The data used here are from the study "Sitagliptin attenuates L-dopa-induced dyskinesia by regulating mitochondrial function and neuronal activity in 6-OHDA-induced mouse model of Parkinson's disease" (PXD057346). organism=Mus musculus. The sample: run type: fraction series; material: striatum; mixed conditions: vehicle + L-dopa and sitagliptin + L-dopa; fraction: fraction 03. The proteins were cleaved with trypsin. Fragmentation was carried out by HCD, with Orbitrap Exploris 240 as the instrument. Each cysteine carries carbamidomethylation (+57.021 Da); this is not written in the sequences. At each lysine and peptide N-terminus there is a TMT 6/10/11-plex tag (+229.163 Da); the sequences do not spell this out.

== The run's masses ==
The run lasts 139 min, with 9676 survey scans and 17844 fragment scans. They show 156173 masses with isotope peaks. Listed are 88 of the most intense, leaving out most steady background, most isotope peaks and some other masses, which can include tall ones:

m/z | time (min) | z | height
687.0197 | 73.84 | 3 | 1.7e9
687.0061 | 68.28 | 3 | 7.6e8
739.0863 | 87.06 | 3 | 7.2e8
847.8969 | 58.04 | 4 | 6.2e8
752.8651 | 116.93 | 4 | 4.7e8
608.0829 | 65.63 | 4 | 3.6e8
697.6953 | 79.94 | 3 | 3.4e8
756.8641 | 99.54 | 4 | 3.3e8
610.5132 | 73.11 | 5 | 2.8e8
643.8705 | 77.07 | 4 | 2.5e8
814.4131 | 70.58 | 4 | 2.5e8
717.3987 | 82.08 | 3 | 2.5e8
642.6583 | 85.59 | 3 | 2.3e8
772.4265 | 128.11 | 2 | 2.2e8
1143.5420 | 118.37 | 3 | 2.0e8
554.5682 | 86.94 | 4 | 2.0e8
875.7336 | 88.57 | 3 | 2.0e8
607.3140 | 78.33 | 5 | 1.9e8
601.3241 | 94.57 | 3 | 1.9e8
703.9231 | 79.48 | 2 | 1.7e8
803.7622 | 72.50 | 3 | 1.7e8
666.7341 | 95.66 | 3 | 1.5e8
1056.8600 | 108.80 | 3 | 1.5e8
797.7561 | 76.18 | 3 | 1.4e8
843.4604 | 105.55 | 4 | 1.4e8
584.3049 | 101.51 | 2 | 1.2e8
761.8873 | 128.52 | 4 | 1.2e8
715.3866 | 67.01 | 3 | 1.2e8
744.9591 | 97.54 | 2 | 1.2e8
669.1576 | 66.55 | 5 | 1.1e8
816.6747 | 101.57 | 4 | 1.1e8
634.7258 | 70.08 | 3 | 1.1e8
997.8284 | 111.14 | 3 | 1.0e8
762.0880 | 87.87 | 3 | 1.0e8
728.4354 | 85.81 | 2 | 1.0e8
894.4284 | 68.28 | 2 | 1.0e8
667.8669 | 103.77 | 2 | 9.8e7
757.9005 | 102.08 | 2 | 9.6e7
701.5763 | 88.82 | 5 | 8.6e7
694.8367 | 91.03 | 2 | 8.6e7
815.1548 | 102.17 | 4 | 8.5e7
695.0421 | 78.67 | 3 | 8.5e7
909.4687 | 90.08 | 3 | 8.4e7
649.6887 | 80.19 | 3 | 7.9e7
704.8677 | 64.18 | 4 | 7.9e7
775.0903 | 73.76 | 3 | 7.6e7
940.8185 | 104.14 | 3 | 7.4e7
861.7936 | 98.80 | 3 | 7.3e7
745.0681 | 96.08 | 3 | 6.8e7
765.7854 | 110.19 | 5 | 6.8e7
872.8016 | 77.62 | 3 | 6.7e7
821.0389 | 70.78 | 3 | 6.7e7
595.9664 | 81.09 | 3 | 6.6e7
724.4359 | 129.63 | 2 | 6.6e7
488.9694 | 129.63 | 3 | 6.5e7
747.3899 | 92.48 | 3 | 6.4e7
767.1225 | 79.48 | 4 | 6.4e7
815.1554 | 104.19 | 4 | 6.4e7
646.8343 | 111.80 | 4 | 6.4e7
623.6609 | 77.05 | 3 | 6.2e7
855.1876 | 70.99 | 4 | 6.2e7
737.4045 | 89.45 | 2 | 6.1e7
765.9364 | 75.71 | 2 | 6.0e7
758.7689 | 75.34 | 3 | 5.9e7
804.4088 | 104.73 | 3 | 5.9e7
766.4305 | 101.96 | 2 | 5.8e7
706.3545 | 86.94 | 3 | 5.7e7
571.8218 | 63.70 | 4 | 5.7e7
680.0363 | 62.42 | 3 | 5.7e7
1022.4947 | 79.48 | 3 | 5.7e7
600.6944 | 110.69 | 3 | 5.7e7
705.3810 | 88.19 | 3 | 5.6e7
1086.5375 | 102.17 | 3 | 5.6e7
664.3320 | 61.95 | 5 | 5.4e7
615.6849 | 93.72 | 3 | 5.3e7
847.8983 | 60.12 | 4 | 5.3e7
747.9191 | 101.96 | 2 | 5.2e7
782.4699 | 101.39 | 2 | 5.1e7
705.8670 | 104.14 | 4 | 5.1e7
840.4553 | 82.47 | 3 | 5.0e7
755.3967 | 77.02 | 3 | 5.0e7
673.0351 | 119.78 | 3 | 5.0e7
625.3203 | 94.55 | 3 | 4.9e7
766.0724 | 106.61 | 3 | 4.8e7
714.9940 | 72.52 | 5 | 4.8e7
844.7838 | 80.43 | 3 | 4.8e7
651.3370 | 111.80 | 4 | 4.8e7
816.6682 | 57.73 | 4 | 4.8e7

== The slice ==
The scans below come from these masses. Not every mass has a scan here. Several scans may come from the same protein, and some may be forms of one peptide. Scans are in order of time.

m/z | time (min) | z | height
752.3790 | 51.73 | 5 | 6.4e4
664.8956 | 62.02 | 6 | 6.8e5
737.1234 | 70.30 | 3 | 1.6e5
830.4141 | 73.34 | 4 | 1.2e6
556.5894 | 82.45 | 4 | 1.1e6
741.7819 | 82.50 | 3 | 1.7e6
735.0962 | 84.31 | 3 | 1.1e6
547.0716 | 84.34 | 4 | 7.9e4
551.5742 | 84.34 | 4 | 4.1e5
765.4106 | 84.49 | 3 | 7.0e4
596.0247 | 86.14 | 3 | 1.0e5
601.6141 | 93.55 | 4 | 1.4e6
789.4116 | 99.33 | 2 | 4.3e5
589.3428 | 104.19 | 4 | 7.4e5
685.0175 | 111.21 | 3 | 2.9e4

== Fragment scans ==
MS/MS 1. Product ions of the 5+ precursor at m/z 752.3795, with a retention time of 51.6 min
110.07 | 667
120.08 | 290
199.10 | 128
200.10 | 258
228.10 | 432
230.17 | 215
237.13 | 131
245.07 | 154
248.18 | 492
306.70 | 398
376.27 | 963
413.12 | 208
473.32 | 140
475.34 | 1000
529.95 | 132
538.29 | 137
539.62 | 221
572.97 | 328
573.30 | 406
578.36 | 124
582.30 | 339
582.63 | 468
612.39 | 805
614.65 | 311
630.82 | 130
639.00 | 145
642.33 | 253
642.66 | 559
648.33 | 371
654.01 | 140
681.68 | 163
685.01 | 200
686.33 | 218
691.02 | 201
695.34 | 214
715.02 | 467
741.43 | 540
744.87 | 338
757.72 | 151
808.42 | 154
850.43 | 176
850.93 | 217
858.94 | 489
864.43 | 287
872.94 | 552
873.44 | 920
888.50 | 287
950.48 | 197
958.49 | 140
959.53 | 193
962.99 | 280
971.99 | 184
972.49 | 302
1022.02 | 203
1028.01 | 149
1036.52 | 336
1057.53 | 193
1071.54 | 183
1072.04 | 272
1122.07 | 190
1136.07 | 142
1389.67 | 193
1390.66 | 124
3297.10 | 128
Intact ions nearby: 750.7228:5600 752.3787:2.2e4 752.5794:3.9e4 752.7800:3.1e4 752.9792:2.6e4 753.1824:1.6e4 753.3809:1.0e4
Match: LRTVGTDRETEQEPTQAQVEDADAFEHVK
Probability: 0.99
Source protein: Midasin (Mdn1, A2ANY6)
Peak annotations:
imm. H	110.07
imm. F	120.08
internal PT	199.10
internal QA	200.10
tag ion	230.17
internal HV	237.13
internal ED	245.07
y(3)^2	306.70
y(1)	376.27
y(2)	475.34
y(8)^2	573.30
b(13)^3	582.30
b(13)^3+i	582.63
y(3)	612.39
b(14)^3	614.65
y(9)^2	630.82
b(15)^3	648.33
y(10)-H2O^2	686.33
b(16)^3	691.02
y(10)^2	695.34
y(4)	741.43
y(11)^2	744.87
b(12)^2	808.42
b(13)-NH3^2	864.43
b(13)^2	872.94
b(13)^2+i	873.44
y(5)	888.50
y(6)	959.53
b(15)-H2O^2	962.99
b(15)^2	971.99
b(15)^2+i	972.49
y(7)-NH3	1057.53
b(17)^2	1071.54
b(17)^2+i	1072.04
y(10)	1389.67

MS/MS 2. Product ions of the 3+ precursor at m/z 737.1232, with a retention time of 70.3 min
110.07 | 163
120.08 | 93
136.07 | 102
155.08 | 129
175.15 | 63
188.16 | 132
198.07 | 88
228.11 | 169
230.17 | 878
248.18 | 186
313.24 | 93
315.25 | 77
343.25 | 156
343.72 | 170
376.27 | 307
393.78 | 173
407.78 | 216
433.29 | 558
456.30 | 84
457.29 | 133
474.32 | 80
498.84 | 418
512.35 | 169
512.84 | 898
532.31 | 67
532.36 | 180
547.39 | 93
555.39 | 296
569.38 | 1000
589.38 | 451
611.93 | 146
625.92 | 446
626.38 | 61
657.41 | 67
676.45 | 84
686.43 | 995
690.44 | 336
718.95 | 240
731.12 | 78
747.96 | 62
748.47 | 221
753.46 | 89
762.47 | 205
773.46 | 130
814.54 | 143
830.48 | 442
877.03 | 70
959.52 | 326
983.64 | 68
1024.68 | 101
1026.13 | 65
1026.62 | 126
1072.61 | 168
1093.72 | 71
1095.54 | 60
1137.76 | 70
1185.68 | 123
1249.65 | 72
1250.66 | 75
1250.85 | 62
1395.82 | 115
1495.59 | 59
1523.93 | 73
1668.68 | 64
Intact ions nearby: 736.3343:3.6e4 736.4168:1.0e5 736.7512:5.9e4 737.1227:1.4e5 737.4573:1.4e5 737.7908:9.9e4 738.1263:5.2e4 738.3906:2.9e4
Match: LNKPILLEGSPGVGK
Probability: 0.99
Source protein: Midasin (Mdn1, A2ANY6)
Peak annotations:
internal PG	155.08
tag ion	230.17
a(1)	315.25
b(1)	343.25
y(5)^2	343.72
y(1)	376.27
b(3)^2	407.78
y(2)	433.29
b(4)^2	456.30
b(2)	457.29
b(5)^2	512.84
y(3)	532.36
b(6)^2	569.38
y(4)	589.38
b(7)^2	625.92
y(5)	686.43
b(8)^2	690.44
b(9)^2	718.95
precursor-H2O^3	731.12
b(10)-H2O^2	753.46
b(10)^2	762.47
y(6)	773.46
b(3)	814.54
y(7)	830.48
y(13)^2	877.03
y(8)	959.52
b(5)	1024.68
y(9)	1072.61
b(6)	1137.76
y(10)	1185.68
b(7)	1250.85
y(12)	1395.82
b(10)	1523.93

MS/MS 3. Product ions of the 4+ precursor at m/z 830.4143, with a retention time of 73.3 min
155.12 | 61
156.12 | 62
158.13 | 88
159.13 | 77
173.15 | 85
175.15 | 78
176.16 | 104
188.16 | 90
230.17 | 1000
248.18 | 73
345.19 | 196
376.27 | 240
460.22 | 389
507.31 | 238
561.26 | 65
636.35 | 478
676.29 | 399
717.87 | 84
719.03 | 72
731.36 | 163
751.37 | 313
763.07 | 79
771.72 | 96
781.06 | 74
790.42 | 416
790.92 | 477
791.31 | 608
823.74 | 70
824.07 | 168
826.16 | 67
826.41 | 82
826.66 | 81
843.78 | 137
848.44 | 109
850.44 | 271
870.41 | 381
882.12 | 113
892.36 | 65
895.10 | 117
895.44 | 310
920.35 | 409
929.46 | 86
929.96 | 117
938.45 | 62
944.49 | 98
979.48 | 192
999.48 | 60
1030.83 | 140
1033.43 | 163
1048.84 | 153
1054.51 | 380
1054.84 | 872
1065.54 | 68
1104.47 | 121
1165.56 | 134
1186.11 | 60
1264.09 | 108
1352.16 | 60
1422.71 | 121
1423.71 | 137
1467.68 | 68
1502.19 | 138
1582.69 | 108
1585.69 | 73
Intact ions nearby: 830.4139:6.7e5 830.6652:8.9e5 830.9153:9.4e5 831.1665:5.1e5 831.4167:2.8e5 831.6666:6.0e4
Match: DDTDDEIAKYDGKWEVDEMK
Probability: 0.99
Source protein: Calnexin (Canx, P35564)
Peak annotations:
tag ion	230.17
b(1)	345.19
y(1)	376.27
b(2)	460.22
y(2)	507.31
b(3)	561.26
y(3)	636.35
b(4)	676.29
b(9)^2	731.36
y(4)	751.37
y(9)^2	790.42
y(9)^2+i	790.92
b(5)	791.31
b(15)^3	823.74
b(15)^3+i	824.07
precursor-NH3^4	826.16
precursor-NH3^4+i	826.41
precursor-NH3^4+2i	826.66
y(5)	850.44
b(11)^2	870.41
a(6)	892.36
b(17)^3	895.10
b(17)^3+i	895.44
b(6)	920.35
y(11)^2	929.46
y(11)^2+i	929.96
y(6)	979.48
b(7)	1033.43
b(8)	1104.47
y(7)	1165.56

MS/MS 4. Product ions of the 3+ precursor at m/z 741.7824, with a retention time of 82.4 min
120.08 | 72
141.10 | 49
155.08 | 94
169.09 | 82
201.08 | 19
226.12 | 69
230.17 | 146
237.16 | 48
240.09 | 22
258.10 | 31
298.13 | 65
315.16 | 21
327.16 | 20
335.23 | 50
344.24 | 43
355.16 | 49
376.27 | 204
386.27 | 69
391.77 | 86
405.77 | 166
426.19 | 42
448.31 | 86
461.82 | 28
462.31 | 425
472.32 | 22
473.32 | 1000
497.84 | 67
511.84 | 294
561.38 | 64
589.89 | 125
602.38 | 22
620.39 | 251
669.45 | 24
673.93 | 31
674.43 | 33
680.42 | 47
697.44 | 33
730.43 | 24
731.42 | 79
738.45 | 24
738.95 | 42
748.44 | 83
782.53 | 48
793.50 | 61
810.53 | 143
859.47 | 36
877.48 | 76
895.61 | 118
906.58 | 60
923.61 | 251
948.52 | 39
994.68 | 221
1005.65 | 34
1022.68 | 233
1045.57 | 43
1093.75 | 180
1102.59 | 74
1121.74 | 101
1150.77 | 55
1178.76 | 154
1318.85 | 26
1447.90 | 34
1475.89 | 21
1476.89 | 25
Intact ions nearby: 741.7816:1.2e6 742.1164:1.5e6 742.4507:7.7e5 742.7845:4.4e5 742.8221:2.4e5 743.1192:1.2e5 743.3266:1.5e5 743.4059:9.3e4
Match: RPTILLVVGPAEQFPK
Probability: 0.99
Source protein: Isoform 4 of Mitochondrial adenyl nucleotide antiporter SLC25A25 (Slc25a25, A2ASZ8-4)
Peak annotations:
imm. F	120.08
internal PA-CO	141.10
internal GP	155.08
internal PA	169.09
internal AE	201.08
internal GPA	226.12
tag ion	230.17
y(2)^2	237.16
internal EQ-H2O	240.09
internal EQ	258.10
internal PAE	298.13
internal GPAE	355.16
y(1)	376.27
b(1)	386.27
b(5)^2	405.77
internal PAEQ	426.19
b(6)^2	462.31
y(2)	473.32
b(7)^2	511.84
b(8)^2	561.38
b(9)^2	589.89
y(3)-H2O	602.38
y(3)	620.39
a(4)	669.45
b(11)^2	673.93
b(11)^2+i	674.43
b(4)-NH3	680.42
b(4)	697.44
y(4)-H2O	730.43
y(4)-NH3	731.42
b(12)^2	738.45
b(12)^2+i	738.95
y(4)	748.44
a(5)	782.53
b(5)-NH3	793.50
b(5)	810.53
y(5)-H2O	859.47
y(5)	877.48
a(6)	895.61
b(6)-NH3	906.58
b(6)	923.61
y(6)	948.52
a(7)	994.68
b(7)-NH3	1005.65
b(7)	1022.68
y(7)	1045.57
a(8)	1093.75
y(8)	1102.59
b(8)	1121.74
a(9)	1150.77
b(9)	1178.76
a(12)	1447.90
b(12)	1475.89
b(12)+i	1476.89

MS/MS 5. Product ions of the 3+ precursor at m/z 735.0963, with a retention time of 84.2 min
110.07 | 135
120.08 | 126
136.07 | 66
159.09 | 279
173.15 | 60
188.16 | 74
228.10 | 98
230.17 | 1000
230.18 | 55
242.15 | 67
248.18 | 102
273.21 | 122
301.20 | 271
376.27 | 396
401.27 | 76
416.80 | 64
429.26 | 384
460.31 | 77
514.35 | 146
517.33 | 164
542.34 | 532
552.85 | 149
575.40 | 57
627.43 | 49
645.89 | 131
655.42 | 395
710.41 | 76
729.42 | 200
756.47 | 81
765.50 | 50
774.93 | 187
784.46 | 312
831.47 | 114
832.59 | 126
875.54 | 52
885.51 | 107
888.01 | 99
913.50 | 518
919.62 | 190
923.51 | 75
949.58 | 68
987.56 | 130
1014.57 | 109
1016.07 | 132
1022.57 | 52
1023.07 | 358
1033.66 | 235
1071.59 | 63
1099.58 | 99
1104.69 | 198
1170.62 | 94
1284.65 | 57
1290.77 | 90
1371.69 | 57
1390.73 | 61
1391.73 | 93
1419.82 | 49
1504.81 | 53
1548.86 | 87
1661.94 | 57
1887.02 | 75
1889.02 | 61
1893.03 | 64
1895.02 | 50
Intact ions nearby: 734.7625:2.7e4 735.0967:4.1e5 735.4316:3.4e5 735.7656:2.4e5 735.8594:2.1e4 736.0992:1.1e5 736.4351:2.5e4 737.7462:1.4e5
Match: AQLIEEWANSVKK
Probability: 0.99
Source protein: Neuroserpin (Serpini1, O35684)
Peak annotations:
imm. W	159.09
tag ion	230.17
internal QL	242.15
a(1)	273.21
b(1)	301.20
y(1)	376.27
a(2)	401.27
y(3)^2	416.80
b(2)	429.26
y(4)^2	460.31
a(3)	514.35
y(5)^2	517.33
b(3)	542.34
y(6)^2	552.85
a(4)	627.43
y(7)^2	645.89
b(4)	655.42
y(8)^2	710.41
precursor-NH3^3	729.42
a(5)	756.47
y(9)^2	774.93
b(5)	784.46
y(10)^2	831.47
y(3)	832.59
a(6)	885.51
y(11)^2	888.01
b(6)	913.50
y(4)	919.62
y(5)	1033.66
a(7)	1071.59
b(7)	1099.58
y(6)	1104.69
b(8)	1170.62
b(9)	1284.65
y(7)	1290.77
b(10)	1371.69
y(8)	1419.82
y(9)	1548.86
y(10)	1661.94

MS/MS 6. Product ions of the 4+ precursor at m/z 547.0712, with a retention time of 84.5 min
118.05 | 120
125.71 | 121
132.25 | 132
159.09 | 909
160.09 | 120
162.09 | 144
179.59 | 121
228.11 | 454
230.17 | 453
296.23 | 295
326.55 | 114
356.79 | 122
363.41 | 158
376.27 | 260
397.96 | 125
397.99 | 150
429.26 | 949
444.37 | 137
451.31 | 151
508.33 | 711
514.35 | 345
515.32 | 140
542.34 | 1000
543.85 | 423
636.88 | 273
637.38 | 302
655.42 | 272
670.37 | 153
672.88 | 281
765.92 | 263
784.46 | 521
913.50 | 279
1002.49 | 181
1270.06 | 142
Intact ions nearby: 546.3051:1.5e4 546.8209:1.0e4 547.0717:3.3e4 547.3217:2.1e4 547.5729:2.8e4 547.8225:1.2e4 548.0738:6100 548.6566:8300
Compared with scan 5, this peptide measures about 18.01 Da lighter. Recurring here: scan 5's b(2), b(3), b(4), b(5), b(6) and y(1). Shifted by that mass, divided by the ion's charge: that scan's y(4)^2 to 451.31, y(5)^2 to 508.33, y(6)^2 to 543.85, y(7)^2 to 636.88, y(9)^2 to 765.92.
Match: AQLIEEWANS(-h2o)VKK
Probability: 0.85
Source protein: Neuroserpin (Serpini1, O35684)
Peak annotations:
imm. W	159.09
tag ion	230.17
y(1)	376.27
b(2)	429.26
y(4)^2	451.31
y(5)^2	508.33
a(3)	514.35
b(3)	542.34
y(6)^2	543.85
y(7)^2	636.88
y(7)^2+i	637.38
b(4)	655.42
y(9)^2	765.92
b(5)	784.46
b(6)	913.50

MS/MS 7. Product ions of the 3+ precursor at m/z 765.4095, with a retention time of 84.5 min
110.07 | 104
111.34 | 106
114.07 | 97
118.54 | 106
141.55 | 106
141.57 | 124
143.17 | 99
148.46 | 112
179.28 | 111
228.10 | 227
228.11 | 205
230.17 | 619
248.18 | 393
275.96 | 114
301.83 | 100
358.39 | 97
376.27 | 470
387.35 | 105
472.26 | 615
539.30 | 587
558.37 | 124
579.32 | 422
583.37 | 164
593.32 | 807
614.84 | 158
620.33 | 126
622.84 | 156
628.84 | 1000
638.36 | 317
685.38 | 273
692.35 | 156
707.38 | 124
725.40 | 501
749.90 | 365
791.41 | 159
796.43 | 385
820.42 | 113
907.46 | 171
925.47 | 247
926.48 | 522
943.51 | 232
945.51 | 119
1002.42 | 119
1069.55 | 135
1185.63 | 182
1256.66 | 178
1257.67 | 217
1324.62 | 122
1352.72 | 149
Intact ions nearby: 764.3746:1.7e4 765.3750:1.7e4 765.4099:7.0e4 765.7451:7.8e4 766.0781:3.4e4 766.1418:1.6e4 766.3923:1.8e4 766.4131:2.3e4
Match: TIRPMDIEAIEASVM(diox)K
Probability: 0.90
Source protein: Pyruvate dehydrogenase E1 component subunit beta, mitochondrial (Pdhb, Q9D051)
Peak annotations:
tag ion	230.17
y(1)	376.27
b(6)^2	472.26
y(2)	539.30
b(3)-NH3	583.37
b(8)^2	593.32
b(9)-NH3^2	620.33
b(9)^2	628.84
y(3)	638.36
b(10)^2	685.38
y(4)-H2O	707.38
y(4)	725.40
b(11)^2	749.90
y(5)	796.43
b(13)-NH3^2	820.42
y(6)-H2O	907.46
y(6)	925.47
b(6)-NH3	926.48
b(6)	943.51
b(8)	1185.63
b(9)	1256.66
b(9)+i	1257.67
b(10)-NH3	1352.72

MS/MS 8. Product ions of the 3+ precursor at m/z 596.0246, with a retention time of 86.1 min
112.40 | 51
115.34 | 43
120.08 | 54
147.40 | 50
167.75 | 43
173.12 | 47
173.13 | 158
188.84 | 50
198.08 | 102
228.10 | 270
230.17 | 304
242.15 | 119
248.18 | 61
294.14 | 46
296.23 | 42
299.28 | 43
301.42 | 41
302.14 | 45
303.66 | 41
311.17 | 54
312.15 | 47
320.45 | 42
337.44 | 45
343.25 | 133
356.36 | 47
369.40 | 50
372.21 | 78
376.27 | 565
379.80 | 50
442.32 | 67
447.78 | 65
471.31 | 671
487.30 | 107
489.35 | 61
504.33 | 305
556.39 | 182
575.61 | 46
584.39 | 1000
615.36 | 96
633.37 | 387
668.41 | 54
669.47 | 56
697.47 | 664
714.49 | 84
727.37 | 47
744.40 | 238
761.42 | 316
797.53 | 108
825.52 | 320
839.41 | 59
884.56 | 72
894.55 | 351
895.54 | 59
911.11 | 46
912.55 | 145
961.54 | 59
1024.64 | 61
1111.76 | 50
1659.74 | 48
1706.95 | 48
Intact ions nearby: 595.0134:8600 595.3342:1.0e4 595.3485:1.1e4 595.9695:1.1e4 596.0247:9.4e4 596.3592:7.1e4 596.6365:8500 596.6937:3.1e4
Match: LQLLQSLQEQK
Probability: 0.99
Source protein: Thyroid hormone receptor interactor 11 (Trip11, B2RY51)
Peak annotations:
tag ion	230.17
internal QL	242.15
b(1)	343.25
y(4)-H2O^2	372.21
y(1)	376.27
b(2)	471.31
y(2)-NH3	487.30
y(2)	504.33
a(3)	556.39
b(3)	584.39
y(3)-H2O	615.36
y(3)	633.37
a(4)	669.47
b(4)	697.47
y(4)-NH3	744.40
y(4)	761.42
a(5)	797.53
b(5)	825.52
a(6)	884.56
b(6)-H2O	894.55
b(6)-NH3	895.54
b(6)	912.55
y(6)	961.54

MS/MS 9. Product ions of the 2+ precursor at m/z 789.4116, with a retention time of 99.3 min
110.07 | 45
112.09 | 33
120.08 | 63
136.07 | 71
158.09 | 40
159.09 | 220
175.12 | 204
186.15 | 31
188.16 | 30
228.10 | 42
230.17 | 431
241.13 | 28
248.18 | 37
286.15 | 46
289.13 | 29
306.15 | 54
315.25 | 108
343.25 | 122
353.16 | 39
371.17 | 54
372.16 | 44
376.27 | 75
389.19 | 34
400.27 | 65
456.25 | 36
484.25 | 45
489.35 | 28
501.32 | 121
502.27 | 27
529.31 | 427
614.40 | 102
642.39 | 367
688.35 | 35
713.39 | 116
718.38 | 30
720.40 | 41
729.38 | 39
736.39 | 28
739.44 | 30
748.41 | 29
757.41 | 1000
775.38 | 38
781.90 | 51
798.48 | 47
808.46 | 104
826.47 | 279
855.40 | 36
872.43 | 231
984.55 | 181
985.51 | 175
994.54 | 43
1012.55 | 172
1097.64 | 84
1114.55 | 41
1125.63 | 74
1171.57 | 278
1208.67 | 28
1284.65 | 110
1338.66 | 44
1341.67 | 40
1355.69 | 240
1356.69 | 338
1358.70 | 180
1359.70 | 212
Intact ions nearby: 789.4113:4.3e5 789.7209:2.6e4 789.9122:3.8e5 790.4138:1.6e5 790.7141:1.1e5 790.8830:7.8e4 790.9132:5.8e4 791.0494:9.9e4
Match: LGELPSWIM(ox)MR
Probability: 0.99
Source protein: ATP synthase F(0) complex subunit f, mitochondrial (Atp5mf, P56135)
Peak annotations:
imm. R-NH3	112.09
y(1)-NH3	158.09
imm. W	159.09
y(1)	175.12
tag ion	230.17
y(2)-NH3	289.13
y(2)	306.15
a(1)	315.25
b(1)	343.25
internal PSW-H2O	353.16
internal PSW	371.17
y(3)-CH4SO	389.19
b(2)	400.27
internal LPSW	484.25
a(3)	501.32
y(4)-CH4SO	502.27
b(3)	529.31
a(4)	614.40
b(4)	642.39
y(5)-CH4SO	688.35
b(5)	739.44
precursor-CH4SO^2	757.41
y(6)-CH4SO	775.38
a(6)	798.48
b(6)-H2O	808.46
b(6)	826.47
y(7)-CH4SO	872.43
a(7)	984.55
y(8)-CH4SO	985.51
b(7)-H2O	994.54
b(7)	1012.55
a(8)	1097.64
y(9)-CH4SO	1114.55
b(8)	1125.63
y(10)-CH4SO	1171.57
b(9)-CH4SO	1208.67

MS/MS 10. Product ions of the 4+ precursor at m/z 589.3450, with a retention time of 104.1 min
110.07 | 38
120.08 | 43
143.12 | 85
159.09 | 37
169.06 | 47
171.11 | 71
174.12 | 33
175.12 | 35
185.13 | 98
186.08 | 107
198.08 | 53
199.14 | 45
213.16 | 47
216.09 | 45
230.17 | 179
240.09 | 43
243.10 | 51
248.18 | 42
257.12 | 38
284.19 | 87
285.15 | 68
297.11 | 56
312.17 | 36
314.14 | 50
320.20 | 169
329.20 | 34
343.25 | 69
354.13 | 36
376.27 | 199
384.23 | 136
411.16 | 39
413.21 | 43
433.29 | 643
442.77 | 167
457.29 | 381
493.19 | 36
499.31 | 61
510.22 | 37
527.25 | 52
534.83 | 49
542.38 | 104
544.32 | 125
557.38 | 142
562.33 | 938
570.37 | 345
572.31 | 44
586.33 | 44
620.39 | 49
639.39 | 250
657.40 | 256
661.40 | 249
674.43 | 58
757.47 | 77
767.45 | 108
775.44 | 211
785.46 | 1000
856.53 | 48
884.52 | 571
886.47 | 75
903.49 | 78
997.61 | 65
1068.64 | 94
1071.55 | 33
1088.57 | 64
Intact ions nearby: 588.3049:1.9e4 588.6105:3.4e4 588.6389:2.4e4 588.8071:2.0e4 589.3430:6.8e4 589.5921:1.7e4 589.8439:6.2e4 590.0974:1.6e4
Match: INISQVIAVVGQQNVEGK
Probability: 0.99
Source protein: DNA-directed RNA polymerase II subunit RPB1 (Polr2a, P08775)
Peak annotations:
internal AV-CO	143.12
internal AV	171.11
internal IA	185.13
internal GQ	186.08
internal SQ-H2O	198.08
internal VV	199.14
internal VI	213.16
internal SQ	216.09
tag ion	230.17
internal QN	243.10
internal QQ	257.12
internal VIA	284.19
internal VGQ	285.15
internal GQQ	314.14
b(1)	343.25
y(1)	376.27
internal VGQQ	413.21
y(2)	433.29
b(2)	457.29
a(3)	542.38
y(3)-H2O	544.32
y(3)	562.33
b(3)	570.37
b(4)-H2O	639.39
b(4)	657.40
y(4)	661.40
a(5)	757.47
b(5)-H2O	767.45
y(5)	775.44
b(5)	785.46
a(6)	856.53
b(6)	884.52
y(6)-NH3	886.47
y(6)	903.49
b(7)	997.61
b(8)	1068.64
y(8)-NH3	1071.55
y(8)	1088.57

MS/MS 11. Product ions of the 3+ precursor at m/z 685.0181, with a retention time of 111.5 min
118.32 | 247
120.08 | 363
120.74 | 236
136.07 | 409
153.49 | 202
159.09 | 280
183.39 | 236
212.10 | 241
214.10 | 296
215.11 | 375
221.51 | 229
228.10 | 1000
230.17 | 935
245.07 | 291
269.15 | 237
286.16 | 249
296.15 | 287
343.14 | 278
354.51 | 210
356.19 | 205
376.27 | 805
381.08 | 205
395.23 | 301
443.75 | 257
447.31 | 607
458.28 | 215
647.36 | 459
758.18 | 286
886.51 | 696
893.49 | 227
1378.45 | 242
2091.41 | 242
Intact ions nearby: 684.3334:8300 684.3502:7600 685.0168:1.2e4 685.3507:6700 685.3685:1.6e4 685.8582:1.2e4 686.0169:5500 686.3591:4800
Match: unidentified

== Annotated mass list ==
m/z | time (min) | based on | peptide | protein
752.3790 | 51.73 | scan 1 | LRTVGTDRETEQEPTQAQVEDADAFEHVK | Mdn1
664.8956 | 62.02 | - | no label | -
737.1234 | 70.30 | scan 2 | LNKPILLEGSPGVGK | Mdn1
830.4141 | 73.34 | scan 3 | DDTDDEIAKYDGKWEVDEMK | Canx
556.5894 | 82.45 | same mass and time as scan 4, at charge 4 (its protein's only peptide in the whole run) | RPTILLVVGPAEQFPK | Slc25a25 (rests on one peptide)
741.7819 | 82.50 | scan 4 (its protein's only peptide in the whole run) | RPTILLVVGPAEQFPK | Slc25a25 (rests on one peptide)
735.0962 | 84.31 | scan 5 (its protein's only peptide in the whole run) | AQLIEEWANSVKK | Serpini1 (rests on one peptide)
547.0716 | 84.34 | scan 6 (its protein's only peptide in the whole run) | AQLIEEWANS(-h2o)VKK | Serpini1 (rests on one peptide)
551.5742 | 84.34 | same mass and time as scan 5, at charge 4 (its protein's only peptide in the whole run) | AQLIEEWANSVKK | Serpini1 (rests on one peptide)
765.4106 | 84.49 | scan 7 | TIRPMDIEAIEASVM(diox)K | Pdhb
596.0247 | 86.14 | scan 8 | LQLLQSLQEQK | Trip11
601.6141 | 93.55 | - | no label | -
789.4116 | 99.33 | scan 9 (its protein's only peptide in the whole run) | LGELPSWIM(ox)MR | Atp5mf (rests on one peptide)
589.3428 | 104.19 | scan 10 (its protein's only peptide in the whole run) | INISQVIAVVGQQNVEGK | Polr2a (rests on one peptide)
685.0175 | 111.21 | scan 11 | no label | -

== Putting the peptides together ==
- Scans 1 and 2: 2 peptides of Midasin (Mdn1, A2ANY6). These scans cover residues 1740-1754 and 5118-5146 of its 5589 residues.